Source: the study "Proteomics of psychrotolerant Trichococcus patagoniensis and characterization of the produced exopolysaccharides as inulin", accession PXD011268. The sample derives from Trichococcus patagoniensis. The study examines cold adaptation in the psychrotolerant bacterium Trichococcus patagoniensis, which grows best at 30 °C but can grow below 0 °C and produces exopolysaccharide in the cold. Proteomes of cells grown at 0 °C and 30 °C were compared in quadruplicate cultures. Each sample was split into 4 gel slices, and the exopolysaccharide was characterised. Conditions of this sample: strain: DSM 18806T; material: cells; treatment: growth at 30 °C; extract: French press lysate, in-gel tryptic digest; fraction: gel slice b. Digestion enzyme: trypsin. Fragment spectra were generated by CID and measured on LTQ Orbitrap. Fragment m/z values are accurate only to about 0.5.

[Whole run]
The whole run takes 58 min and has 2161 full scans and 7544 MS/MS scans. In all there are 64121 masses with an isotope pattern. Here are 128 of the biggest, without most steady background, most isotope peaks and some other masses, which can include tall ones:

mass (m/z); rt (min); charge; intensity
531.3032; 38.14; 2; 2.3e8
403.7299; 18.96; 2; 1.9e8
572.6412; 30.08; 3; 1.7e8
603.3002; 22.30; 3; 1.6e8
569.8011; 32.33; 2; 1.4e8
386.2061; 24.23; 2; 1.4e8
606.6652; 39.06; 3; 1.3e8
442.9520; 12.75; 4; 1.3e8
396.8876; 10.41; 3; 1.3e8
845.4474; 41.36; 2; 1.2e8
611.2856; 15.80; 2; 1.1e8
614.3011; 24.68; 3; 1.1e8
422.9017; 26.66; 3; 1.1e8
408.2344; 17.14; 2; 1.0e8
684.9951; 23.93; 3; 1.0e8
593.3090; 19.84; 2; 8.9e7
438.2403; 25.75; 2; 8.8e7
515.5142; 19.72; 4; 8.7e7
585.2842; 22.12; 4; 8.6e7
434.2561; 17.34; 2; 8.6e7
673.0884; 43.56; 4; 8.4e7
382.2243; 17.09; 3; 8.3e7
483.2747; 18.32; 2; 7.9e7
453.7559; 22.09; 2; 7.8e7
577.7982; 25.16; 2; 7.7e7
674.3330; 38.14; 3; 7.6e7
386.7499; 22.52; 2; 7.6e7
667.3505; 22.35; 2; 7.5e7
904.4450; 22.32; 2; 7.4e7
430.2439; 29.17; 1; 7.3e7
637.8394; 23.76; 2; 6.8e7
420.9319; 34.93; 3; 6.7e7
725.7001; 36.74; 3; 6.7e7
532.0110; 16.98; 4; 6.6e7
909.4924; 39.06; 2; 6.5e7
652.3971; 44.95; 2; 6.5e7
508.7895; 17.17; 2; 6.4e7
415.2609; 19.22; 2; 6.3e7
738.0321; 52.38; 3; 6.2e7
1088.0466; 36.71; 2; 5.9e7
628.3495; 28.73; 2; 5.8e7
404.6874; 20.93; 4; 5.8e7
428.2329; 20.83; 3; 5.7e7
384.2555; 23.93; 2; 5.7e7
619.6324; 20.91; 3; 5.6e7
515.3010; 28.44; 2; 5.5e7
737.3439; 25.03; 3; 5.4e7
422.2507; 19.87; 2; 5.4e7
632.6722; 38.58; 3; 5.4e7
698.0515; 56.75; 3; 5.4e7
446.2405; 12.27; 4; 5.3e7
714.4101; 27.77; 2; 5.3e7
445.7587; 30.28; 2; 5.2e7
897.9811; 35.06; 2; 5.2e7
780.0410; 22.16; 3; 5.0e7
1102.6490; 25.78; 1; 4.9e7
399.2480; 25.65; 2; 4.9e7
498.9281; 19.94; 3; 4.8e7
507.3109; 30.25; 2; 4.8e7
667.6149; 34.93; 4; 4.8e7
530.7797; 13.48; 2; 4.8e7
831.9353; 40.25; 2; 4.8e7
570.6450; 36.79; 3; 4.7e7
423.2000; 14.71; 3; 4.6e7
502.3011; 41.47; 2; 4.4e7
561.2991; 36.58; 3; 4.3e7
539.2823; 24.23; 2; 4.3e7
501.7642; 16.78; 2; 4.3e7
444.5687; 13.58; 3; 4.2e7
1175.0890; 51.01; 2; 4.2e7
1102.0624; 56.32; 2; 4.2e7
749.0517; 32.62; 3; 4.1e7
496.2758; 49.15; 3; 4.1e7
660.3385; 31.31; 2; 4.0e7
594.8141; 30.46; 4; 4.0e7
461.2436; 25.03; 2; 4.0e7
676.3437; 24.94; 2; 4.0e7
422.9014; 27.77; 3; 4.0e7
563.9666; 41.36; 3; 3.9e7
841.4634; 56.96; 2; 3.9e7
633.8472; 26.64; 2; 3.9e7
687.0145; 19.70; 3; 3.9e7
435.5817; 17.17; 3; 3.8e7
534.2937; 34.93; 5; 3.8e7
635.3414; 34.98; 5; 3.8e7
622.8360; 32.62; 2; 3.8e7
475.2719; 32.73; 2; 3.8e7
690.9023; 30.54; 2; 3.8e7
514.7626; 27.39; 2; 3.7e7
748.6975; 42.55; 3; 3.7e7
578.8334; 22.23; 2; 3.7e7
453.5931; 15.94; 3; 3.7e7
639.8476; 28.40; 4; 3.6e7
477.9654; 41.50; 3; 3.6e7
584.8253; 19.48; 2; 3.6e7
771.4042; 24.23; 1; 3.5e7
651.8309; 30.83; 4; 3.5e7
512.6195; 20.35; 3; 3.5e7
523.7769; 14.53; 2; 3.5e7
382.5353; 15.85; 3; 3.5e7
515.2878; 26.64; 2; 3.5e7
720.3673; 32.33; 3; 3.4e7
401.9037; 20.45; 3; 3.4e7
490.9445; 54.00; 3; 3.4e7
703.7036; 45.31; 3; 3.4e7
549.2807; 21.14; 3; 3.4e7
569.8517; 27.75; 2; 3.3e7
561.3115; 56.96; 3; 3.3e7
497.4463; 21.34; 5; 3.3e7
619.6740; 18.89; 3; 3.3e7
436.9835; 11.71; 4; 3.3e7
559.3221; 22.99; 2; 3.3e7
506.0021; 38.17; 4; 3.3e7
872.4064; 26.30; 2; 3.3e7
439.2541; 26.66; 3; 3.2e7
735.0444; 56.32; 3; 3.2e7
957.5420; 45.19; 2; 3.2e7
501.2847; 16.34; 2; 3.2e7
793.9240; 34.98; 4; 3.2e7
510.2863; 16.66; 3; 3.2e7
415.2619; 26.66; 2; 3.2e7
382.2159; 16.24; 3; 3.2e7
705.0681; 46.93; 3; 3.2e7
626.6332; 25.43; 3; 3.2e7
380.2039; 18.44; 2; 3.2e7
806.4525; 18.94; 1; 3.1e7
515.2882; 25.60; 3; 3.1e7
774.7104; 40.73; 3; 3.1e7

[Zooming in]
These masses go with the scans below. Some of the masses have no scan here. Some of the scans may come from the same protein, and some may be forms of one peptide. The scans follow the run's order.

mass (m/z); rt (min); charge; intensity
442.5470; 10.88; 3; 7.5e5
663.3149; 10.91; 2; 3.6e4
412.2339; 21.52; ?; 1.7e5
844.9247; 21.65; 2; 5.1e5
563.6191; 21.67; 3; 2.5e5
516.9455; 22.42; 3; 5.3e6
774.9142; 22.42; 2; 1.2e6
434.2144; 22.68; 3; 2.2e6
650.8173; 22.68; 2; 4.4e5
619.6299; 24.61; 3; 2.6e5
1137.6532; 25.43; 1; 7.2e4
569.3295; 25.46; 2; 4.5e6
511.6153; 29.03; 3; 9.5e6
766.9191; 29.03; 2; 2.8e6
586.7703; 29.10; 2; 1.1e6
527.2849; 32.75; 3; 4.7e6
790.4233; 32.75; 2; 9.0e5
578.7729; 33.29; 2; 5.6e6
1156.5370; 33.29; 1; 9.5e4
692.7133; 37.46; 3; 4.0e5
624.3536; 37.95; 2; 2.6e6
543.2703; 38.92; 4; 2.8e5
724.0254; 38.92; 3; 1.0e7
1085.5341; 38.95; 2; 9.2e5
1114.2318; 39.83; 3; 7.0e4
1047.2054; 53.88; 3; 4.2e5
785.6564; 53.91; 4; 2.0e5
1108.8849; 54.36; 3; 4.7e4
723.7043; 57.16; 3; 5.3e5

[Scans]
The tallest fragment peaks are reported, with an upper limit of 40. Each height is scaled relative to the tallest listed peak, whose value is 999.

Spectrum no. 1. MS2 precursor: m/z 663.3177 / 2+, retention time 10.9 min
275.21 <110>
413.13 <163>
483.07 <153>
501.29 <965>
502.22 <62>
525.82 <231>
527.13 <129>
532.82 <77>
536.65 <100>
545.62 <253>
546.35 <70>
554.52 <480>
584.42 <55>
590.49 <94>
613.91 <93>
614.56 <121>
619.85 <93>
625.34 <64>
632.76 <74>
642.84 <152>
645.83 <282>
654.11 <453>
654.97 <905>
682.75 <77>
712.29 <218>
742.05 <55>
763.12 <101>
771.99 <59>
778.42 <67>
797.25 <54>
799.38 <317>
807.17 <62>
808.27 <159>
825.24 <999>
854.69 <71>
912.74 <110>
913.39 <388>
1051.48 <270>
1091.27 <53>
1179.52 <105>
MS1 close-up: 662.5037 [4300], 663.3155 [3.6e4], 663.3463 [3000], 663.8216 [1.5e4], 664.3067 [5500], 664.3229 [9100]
Annotated peaks: y(3) +GAK at 275.21, y(5) +PE at 501.29, y(8) +GQI at 799.38, y(9) +N at 913.39, y(10)^2 +H at 525.82, y(11)^2 +G at 554.52, y(12)^2 +M at 619.85, b(4) at 413.13, b(5) +N at 527.13, b(7) +GQ at 712.29, b(8) +I at 825.24, b(10) +PE at 1051.48, b(12) +GA at 1179.52, b(12)^2 at 590.49, b(8)-NH3 at 808.27, p-H2O^2 at 654.11, y(5) isotope at 502.22
What it could be:
1. SMGHNGQIPEGAK | high, 99%

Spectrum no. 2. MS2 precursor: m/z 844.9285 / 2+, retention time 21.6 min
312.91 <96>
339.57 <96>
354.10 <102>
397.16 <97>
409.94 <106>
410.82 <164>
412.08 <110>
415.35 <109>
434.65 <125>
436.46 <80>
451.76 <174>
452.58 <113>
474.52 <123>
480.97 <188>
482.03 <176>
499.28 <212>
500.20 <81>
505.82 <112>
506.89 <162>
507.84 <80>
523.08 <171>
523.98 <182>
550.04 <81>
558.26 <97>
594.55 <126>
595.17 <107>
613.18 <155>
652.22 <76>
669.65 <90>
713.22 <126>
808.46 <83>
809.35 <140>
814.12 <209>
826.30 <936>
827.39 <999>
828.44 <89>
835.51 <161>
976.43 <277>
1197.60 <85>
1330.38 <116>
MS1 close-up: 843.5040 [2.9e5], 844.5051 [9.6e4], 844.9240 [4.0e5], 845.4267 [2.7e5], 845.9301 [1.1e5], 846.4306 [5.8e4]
Annotated peaks: y(10) at 976.43, b(5) at 499.28, b(7) +DV at 713.22, b(14) at 1330.38, b(13)-H2O at 1197.60, b(5) isotope at 500.20
What it could be:
1. GLVQTDVTTGGSVDSPR | fairly high, 90%

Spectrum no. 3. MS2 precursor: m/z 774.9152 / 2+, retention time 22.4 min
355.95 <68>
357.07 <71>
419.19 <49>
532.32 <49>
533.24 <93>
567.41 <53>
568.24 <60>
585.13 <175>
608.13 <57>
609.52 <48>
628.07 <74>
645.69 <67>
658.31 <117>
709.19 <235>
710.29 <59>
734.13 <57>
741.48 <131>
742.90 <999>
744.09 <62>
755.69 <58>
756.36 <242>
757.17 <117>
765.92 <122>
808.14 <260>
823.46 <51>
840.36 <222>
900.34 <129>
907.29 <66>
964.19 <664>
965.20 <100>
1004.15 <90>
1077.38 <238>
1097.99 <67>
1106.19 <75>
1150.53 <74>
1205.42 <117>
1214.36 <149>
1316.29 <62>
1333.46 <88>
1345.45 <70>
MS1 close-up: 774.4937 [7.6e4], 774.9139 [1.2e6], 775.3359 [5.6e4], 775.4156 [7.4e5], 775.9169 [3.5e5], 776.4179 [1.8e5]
Annotated peaks: y(7) at 709.19, y(8) +V at 808.14, y(9) +V at 907.29, y(10) +G at 964.19, y(11) +I at 1077.38, y(12) +Q at 1205.42, y(13) +Q at 1333.46, b(5) at 585.13, b(8) +GVV at 840.36, b(12) at 1214.36, b(13) +M at 1345.45, b(5)-NH3 at 568.24, b(8)-NH3 at 823.46, p-H2O^2 at 765.92, y(7) isotope at 710.29, y(10) isotope at 965.20
What it could be:
1. SKQQIGVVGM(+15.99)AVMGK | fairly high, 85%
2. SKQQIGVVGMAVM(+15.99)GK | very low, 10%

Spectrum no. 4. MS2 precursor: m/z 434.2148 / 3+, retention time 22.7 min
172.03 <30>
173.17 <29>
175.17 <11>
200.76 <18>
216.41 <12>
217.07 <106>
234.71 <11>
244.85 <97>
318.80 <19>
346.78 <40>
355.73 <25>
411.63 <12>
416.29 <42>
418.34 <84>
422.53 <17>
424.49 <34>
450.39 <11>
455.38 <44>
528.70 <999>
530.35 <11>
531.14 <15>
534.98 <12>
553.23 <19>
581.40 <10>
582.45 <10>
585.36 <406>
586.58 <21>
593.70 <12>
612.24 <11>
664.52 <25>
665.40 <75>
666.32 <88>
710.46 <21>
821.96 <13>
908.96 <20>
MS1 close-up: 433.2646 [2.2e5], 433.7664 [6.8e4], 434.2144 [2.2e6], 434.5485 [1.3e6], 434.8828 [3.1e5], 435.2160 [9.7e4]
Annotated peaks: y(8) at 908.96, y(8)^2 at 455.38, y(9)^2 +F at 528.70, y(10)^2 +L at 585.36, b(2) +ML at 244.85, a(2) at 217.07
What it could be:
1. MLFSGEDVM(+15.99)KK | high, 99%

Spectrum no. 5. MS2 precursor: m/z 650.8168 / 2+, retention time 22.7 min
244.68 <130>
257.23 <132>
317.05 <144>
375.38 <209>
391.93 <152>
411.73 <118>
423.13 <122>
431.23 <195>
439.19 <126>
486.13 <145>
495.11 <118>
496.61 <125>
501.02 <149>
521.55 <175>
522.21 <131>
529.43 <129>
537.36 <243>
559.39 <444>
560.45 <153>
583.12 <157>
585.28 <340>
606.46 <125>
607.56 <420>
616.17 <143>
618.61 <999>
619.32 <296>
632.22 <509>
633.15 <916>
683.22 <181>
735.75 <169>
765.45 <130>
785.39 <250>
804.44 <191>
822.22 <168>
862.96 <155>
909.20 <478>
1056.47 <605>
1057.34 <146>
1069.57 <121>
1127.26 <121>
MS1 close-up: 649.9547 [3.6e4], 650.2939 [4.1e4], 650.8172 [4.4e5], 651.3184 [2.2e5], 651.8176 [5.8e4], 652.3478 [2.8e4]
Annotated peaks: y(6) at 765.45, y(7) +G at 822.22, y(7)^2 at 411.73, y(8) +S at 909.20, y(9) +F at 1056.47, y(10)^2 +L at 585.28, b(3) +MLF at 391.93, y(9) isotope at 1057.34
What it could be:
1. MLFSGEDVM(+15.99)KK | high, 99%

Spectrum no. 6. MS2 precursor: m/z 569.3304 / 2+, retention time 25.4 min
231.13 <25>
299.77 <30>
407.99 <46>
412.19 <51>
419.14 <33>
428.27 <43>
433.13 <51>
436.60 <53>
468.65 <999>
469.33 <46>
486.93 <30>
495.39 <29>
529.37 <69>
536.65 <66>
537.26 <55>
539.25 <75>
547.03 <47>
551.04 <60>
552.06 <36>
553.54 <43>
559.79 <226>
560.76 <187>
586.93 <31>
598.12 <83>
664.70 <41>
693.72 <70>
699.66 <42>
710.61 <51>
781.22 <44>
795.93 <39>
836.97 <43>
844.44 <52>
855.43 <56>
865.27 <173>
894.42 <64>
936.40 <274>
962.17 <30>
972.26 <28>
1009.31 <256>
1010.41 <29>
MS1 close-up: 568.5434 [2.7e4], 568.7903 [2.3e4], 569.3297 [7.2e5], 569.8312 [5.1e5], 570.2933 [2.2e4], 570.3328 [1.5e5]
Annotated peaks: y(8) at 894.42, y(9) +D at 1009.31, b(4) at 428.27, b(5) +T at 529.37, b(8) +TTL at 844.44, y(9) isotope at 1010.41
What it could be:
1. KDIATTTLFK | high, 99%

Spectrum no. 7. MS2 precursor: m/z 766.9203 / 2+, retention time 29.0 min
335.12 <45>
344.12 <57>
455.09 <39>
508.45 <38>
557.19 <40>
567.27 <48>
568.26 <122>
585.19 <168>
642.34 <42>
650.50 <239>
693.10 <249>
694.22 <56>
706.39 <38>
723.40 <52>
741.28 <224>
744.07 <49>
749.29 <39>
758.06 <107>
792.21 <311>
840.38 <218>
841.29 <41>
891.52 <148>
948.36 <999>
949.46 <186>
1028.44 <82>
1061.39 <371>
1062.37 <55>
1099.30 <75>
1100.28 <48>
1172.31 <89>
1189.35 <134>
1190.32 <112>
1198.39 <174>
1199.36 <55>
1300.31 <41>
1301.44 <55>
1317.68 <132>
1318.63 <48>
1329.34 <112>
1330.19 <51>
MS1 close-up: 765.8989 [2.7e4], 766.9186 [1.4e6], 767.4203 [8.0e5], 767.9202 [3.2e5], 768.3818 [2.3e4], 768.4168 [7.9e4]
Compared with scan 3, this peptide measures about 15.99 Da lighter. Shared peaks include scan 3's b(5) and b(8). Shifted by that mass: scan 3's b(12) to 1198.39, b(13) to 1329.34, y(7) to 693.10, y(8) to 792.21, y(9) to 891.52.
Annotated peaks: y(3) +MGK at 335.12, y(7) at 693.10, y(8) +V at 792.21, y(9) +V at 891.52, y(10) +G at 948.36, y(11) +I at 1061.39, y(12) +Q at 1189.35, y(13) +Q at 1317.68, b(3) +SKQ at 344.12, b(5) +QI at 585.19, b(6) +G at 642.34, b(7) +V at 741.28, b(8) +V at 840.38, b(10) +GM at 1028.44, b(11) +A at 1099.30, b(12) +V at 1198.39, b(13) +M at 1329.34, b(4)-NH3 at 455.09, b(5)-H2O at 567.27, b(5)-NH3 at 568.26, a(5) at 557.19, p-H2O^2 at 758.06, y(7) isotope at 694.22, b(8) isotope at 841.29, y(10) isotope at 949.46, y(11) isotope at 1062.37, b(11) isotope at 1100.28, y(12) isotope at 1190.32, b(12) isotope at 1199.36, y(13) isotope at 1318.63, b(13) isotope at 1330.19
What it could be:
1. SKQQIGVVGMAVMGK | high, 99%

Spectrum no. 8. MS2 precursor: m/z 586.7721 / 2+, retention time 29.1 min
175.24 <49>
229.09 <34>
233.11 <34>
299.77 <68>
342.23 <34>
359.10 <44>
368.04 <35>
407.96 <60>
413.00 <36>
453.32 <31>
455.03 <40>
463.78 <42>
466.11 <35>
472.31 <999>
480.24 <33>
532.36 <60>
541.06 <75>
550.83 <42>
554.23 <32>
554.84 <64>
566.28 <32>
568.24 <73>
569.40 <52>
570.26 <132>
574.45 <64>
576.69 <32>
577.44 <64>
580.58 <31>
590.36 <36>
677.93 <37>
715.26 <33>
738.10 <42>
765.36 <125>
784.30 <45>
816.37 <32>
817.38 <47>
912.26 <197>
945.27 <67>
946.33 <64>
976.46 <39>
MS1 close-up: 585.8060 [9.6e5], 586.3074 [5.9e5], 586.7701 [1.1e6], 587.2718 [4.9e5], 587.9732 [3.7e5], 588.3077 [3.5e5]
Annotated peaks: y(7) at 765.36, y(8) +F at 912.26, b(3) +M(+15.99)LF at 407.96, y(3)-H2O at 359.10, a(2) at 233.11
What it could be:
1. M(+15.99)LFSGEDVMK | fairly high, 90%

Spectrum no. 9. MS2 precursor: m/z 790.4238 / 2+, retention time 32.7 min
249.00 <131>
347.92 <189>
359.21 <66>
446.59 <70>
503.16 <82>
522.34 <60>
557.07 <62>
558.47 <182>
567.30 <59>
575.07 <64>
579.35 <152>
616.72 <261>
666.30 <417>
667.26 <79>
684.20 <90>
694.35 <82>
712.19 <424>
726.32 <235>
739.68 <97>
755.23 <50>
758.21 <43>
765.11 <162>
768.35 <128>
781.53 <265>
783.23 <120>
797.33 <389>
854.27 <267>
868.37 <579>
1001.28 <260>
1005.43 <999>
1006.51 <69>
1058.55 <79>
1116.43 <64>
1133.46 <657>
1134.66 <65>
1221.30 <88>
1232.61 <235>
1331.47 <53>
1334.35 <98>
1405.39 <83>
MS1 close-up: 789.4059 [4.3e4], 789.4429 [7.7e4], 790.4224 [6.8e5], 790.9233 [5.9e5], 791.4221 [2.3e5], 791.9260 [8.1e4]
Annotated peaks: y(3) +IAR at 359.21, y(4) +Y at 522.34, y(5) +G at 579.35, y(6) +F at 726.32, y(7) +A at 797.33, y(8) +A at 868.37, y(9) +H at 1005.43, y(9)^2 at 503.16, y(10) +Q at 1133.46, y(10)^2 at 567.30, y(11) +V at 1232.61, y(11)^2 at 616.72, y(12) +V at 1331.47, y(12)^2 at 666.30, y(13)^2 +F at 739.68, b(2) +TF at 249.00, b(3) +V at 347.92, b(5) +VQ at 575.07, b(6) +H at 712.19, b(7) +A at 783.23, b(8) +A at 854.27, b(9) +F at 1001.28, b(10) +G at 1058.55, b(11) +Y at 1221.30, b(12) +I at 1334.35, b(13) +A at 1405.39, y(10)-NH3 at 1116.43, b(5)-H2O at 557.07, b(6)-H2O at 694.35, b(7)-H2O at 765.11, a(6) at 684.20, a(7) at 755.23, p-H2O^2 at 781.53, y(9) isotope at 1006.51
What it could be:
1. TFVVQHAAFGYIAR | high, 99%

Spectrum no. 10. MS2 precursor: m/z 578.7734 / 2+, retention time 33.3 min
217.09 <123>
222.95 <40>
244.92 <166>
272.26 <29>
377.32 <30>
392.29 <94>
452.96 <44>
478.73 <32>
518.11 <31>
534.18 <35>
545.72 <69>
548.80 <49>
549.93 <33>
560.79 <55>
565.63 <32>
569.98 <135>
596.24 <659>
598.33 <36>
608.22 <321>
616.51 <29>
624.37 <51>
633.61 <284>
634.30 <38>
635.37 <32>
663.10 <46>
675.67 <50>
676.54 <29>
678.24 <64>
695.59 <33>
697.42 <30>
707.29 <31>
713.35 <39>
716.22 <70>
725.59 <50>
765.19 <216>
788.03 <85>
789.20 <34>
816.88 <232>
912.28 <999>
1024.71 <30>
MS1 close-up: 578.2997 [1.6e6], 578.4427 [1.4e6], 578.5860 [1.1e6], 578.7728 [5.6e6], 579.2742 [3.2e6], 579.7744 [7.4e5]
Against scan 5, the neutral mass is about 144.09 Da lighter. Moved by the same mass: that scan's y(7) to 678.24 (y(6) here), y(8) to 765.19 (y(7) here), y(9) to 912.28 (y(8) here).
Annotated peaks: y(6) at 678.24, y(7) +S at 765.19, y(8) +F at 912.28, b(2) +ML at 244.92, b(5)-H2O at 518.11, a(2) at 217.09, p-H2O^2 at 569.98
What it could be:
1. MLFSGEDVMK | fairly high, 90%

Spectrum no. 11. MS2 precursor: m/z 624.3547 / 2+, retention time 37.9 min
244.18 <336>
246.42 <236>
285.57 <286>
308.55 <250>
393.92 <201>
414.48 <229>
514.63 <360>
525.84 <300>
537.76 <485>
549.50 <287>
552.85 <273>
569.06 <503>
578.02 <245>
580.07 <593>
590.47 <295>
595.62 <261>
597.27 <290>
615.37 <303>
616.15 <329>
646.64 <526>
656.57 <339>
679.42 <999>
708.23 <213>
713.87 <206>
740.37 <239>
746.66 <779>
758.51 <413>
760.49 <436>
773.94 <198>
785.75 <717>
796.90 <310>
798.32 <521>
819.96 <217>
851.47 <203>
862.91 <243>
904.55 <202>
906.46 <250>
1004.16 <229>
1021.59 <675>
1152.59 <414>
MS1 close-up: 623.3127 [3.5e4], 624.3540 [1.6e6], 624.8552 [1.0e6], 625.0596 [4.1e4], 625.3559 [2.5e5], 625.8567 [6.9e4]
Annotated peaks: y(6) at 679.42, y(8) +NI at 906.46, y(9) +D at 1021.59, b(6) at 656.57, p-H2O^2 at 615.37
What it could be:
1. ILDNISFALNK | fairly high, 90%

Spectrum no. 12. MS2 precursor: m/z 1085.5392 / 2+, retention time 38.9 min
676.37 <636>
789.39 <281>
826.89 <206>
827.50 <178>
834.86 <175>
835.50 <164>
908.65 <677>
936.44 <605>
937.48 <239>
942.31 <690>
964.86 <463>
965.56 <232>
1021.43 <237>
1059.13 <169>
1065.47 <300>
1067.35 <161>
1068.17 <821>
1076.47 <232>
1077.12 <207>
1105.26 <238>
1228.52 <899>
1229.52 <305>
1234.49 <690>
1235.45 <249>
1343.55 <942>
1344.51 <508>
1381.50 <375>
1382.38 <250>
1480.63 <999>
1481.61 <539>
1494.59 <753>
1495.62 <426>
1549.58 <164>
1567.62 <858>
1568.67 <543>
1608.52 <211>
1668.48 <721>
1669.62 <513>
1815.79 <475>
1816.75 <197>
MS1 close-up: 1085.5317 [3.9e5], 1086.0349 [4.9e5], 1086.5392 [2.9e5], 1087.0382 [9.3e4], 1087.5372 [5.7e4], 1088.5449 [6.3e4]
Annotated peaks: y(6) at 676.37, y(7) +I at 789.39, y(8) +F at 936.44, y(9) +E at 1065.47, y(10) +Y at 1228.52, y(11) +D at 1343.55, y(12) +H at 1480.63, y(13) +S at 1567.62, y(14)^2 +T at 834.86, y(15) +F at 1815.79, y(15)^2 at 908.65, y(16)^2 +L at 964.86, y(17)^2 +L at 1021.43, b(8) at 827.50, b(9) +D at 942.31, b(11) +YE at 1234.49, b(12) +F at 1381.50, b(13) +I at 1494.59, y(13)-H2O at 1549.58, p-H2O^2 at 1076.47, y(8) isotope at 937.48, y(10) isotope at 1229.52, b(11) isotope at 1235.45, y(11) isotope at 1344.51, b(12) isotope at 1382.38, y(12) isotope at 1481.61, b(13) isotope at 1495.62, y(13) isotope at 1568.67, y(15) isotope at 1816.75
What it could be:
1. GALLFTSHDYEFINTTANR | high, 99%

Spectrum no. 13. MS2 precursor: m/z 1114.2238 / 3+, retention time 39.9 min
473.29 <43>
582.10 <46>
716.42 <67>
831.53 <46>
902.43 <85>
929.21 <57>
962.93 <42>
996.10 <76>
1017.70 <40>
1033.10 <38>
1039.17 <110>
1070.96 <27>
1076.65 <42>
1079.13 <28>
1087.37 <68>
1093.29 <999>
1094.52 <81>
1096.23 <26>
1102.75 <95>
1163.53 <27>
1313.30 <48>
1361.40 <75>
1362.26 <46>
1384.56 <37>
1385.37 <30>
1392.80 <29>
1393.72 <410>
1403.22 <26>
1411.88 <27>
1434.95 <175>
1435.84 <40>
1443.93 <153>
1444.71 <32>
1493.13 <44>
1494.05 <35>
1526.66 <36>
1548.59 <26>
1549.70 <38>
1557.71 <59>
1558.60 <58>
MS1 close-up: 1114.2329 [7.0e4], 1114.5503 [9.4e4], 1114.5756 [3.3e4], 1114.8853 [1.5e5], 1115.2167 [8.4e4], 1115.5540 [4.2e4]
Annotated peaks: y(4) at 473.29, y(6) +KD at 716.42, y(7) +D at 831.53, y(8) +A at 902.43, y(18)^2 at 1102.75, y(25)^2 at 1443.93, y(25)^3 at 962.93, y(26)^2 +V at 1493.13, y(27)^2 +E at 1557.71, y(27)^3 at 1039.17, y(28)^3 +I at 1076.65, b(20)^2 at 1163.53, b(23)^2 +LAD at 1313.30, b(25)^2 or y(25)-H2O^2 at 1434.95
What it could be:
1. IIEVTPNGVVDRM(+15.99)ETTYEDFLADKDVQAR | fairly high, 90%

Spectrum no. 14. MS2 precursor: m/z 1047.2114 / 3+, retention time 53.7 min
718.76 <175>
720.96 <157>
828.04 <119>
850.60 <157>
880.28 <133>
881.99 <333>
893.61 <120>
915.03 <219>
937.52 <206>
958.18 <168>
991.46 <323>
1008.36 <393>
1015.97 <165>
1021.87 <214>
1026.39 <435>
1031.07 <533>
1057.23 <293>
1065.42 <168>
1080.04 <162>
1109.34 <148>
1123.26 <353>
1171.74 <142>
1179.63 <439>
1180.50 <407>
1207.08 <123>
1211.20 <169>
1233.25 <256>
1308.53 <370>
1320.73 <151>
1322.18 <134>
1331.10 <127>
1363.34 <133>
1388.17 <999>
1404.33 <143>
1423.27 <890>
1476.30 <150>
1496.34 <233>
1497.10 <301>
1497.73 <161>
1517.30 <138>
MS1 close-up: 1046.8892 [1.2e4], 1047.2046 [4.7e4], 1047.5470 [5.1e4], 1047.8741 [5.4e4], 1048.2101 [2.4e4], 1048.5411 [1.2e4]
Annotated peaks: y(9) at 1008.36, y(24)^2 at 1322.18, y(24)^3 at 881.99, b(9) at 937.52, b(16)^2 at 880.28, b(19)^2 +SIT at 1031.07, b(21)^2 +AL at 1123.26, b(26)^2 at 1388.17, b(28)^2 +AF at 1497.10, b(17)-H2O^2 or y(25)^3 at 915.03
What it could be:
1. ANVLVLDDPTNHLDLESITALNDGMIAFK | fairly high, 90%

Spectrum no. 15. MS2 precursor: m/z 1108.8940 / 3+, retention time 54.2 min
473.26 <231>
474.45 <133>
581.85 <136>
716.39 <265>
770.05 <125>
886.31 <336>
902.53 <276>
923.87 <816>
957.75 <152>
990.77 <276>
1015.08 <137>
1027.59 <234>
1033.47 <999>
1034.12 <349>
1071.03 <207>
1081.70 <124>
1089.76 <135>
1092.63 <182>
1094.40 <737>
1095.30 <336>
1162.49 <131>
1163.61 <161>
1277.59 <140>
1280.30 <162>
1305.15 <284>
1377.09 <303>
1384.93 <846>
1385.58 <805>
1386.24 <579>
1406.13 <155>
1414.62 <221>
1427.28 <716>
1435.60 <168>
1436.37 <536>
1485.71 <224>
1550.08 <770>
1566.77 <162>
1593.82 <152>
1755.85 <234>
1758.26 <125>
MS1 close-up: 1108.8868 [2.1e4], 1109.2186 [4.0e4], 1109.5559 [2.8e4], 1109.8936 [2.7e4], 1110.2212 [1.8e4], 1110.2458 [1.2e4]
Compared with scan 13, this peptide measures about 15.99 Da lighter. Recurring here: scan 13's y(4), y(6) and y(8). Moved by the same mass, divided by the ion's charge: that scan's b(23)^2 to 1305.15, y(18)^2 to 1094.40, y(25)^2 to 1435.60, y(25)^3 to 957.75, y(27)^2 to 1550.08.
Annotated peaks: y(4) at 473.26, y(6) +KD at 716.39, y(8) +AD at 902.53, y(10) +FL at 1162.49, y(10)^2 at 581.85, y(11) +D at 1277.59, y(15)^2 at 886.31, y(18)^2 +RME at 1094.40, y(24)^2 at 1384.93, y(24)^3 at 923.87, y(25)^2 +T at 1435.60, y(25)^3 at 957.75, y(26)^2 +V at 1485.71, y(26)^3 at 990.77, y(27)^2 +E at 1550.08, y(27)^3 at 1033.47, b(16) at 1755.85, b(23)^2 at 1305.15, b(28)-H2O^2 at 1566.77, y(27)-H2O^3 or b(27)^3 at 1027.59
What it could be:
1. IIEVTPNGVVDRMETTYEDFLADKDVQAR | high, 99%

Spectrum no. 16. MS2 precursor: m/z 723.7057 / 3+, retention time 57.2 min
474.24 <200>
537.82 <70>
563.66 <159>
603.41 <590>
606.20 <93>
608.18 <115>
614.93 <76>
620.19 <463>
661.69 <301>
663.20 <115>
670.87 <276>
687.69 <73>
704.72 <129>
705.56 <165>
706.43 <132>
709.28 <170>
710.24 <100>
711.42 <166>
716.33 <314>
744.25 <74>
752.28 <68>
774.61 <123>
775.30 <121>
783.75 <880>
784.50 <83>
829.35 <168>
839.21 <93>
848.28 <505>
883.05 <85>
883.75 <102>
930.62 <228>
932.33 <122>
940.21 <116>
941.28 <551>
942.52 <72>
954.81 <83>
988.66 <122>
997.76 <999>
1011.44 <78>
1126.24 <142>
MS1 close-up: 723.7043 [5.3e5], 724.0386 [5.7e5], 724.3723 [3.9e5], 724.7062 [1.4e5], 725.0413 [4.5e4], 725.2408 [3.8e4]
Annotated peaks: y(3) +WLR at 474.24, y(4) +E at 603.41, y(5) +L at 716.33, y(6) +I at 829.35, y(7) +T at 930.62, b(6) at 744.25, b(8) +PV at 940.21, b(9) +A at 1011.44, b(10) +D at 1126.24, b(10)^2 at 563.66, b(11)^2 +I at 620.19, b(12)^2 +T at 670.87, b(14)^2 +IL at 783.75, b(15)^2 +E at 848.28, b(16)^2 +W at 941.28, b(17)^2 +L at 997.76, b(12)-H2O^2 at 661.69
What it could be:
1. DHTNEFPVADITILEWLR | high, 99%

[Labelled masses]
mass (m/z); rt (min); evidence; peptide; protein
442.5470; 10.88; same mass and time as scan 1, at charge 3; SMGHNGQIPEGAK; 6-phospho-beta-glucosidase (A0A2T5IFV2)
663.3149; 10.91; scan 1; SMGHNGQIPEGAK; 6-phospho-beta-glucosidase (A0A2T5IFV2)
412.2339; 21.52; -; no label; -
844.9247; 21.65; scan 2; GLVQTDVTTGGSVDSPR; 6-phospho-beta-glucosidase (A0A2T5IFV2)
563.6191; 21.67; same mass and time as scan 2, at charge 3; GLVQTDVTTGGSVDSPR; 6-phospho-beta-glucosidase (A0A2T5IFV2)
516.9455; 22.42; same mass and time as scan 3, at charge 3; SKQQIGVVGM(+15.99)AVMGK (site uncertain); 6-phosphogluconate dehydrogenase, decarboxylating (A0A2T5ILF1)
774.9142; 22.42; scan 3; SKQQIGVVGM(+15.99)AVMGK (site uncertain); 6-phosphogluconate dehydrogenase, decarboxylating (A0A2T5ILF1)
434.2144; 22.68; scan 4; MLFSGEDVM(+15.99)KK; ATPase subunit of ABC transporter with duplicated ATPase domains (A0A2T5IBQ4)
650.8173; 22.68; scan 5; MLFSGEDVM(+15.99)KK; ATPase subunit of ABC transporter with duplicated ATPase domains (A0A2T5IBQ4)
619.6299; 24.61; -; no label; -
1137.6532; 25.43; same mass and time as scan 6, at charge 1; KDIATTTLFK; ATPase subunit of ABC transporter with duplicated ATPase domains (A0A2T5IBQ4)
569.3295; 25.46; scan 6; KDIATTTLFK; ATPase subunit of ABC transporter with duplicated ATPase domains (A0A2T5IBQ4)
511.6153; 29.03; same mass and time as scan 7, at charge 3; SKQQIGVVGMAVMGK; 6-phosphogluconate dehydrogenase, decarboxylating (A0A2T5ILF1)
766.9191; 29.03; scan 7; SKQQIGVVGMAVMGK; 6-phosphogluconate dehydrogenase, decarboxylating (A0A2T5ILF1)
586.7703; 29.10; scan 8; M(+15.99)LFSGEDVMK; ATPase subunit of ABC transporter with duplicated ATPase domains (A0A2T5IBQ4)
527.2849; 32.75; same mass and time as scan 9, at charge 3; TFVVQHAAFGYIAR; Zinc transport system substrate-binding protein (A0A2T5IPC5)
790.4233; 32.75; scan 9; TFVVQHAAFGYIAR; Zinc transport system substrate-binding protein (A0A2T5IPC5)
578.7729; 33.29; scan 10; MLFSGEDVMK; ATPase subunit of ABC transporter with duplicated ATPase domains (A0A2T5IBQ4)
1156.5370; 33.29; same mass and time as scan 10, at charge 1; MLFSGEDVMK; ATPase subunit of ABC transporter with duplicated ATPase domains (A0A2T5IBQ4)
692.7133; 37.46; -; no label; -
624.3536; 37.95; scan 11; ILDNISFALNK; ATPase subunit of ABC transporter with duplicated ATPase domains (A0A2T5IBQ4)
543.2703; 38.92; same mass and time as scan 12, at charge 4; GALLFTSHDYEFINTTANR; ATPase subunit of ABC transporter with duplicated ATPase domains (A0A2T5IBQ4)
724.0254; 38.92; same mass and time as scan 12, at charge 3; GALLFTSHDYEFINTTANR; ATPase subunit of ABC transporter with duplicated ATPase domains (A0A2T5IBQ4)
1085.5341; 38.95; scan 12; GALLFTSHDYEFINTTANR; ATPase subunit of ABC transporter with duplicated ATPase domains (A0A2T5IBQ4)
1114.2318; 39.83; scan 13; IIEVTPNGVVDRM(+15.99)ETTYEDFLADKDVQAR; ATPase subunit of ABC transporter with duplicated ATPase domains (A0A2T5IBQ4)
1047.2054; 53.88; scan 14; ANVLVLDDPTNHLDLESITALNDGMIAFK; ATPase subunit of ABC transporter with duplicated ATPase domains (A0A2T5IBQ4)
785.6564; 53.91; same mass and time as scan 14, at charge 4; ANVLVLDDPTNHLDLESITALNDGMIAFK; ATPase subunit of ABC transporter with duplicated ATPase domains (A0A2T5IBQ4)
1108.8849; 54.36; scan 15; IIEVTPNGVVDRMETTYEDFLADKDVQAR; ATPase subunit of ABC transporter with duplicated ATPase domains (A0A2T5IBQ4)
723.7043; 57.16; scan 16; DHTNEFPVADITILEWLR; ATPase subunit of ABC transporter with duplicated ATPase domains (A0A2T5IBQ4)

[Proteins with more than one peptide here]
- Scans 1 and 2: 2 peptides of 6-phospho-beta-glucosidase (C8U37_11658, A0A2T5IFV2). These scans cover residues 28-44 and 60-72 of its 491 residues.
- Scans 4, 5, 6, 8, 10, 11, 12, 13, 14, 15 and 16: 8 peptides of ATPase subunit of ABC transporter with duplicated ATPase domains (C8U37_1239, A0A2T5IBQ4). These scans cover residues 334-344, 354-363, 390-407, 427-437 and 459-535 of its 544 residues.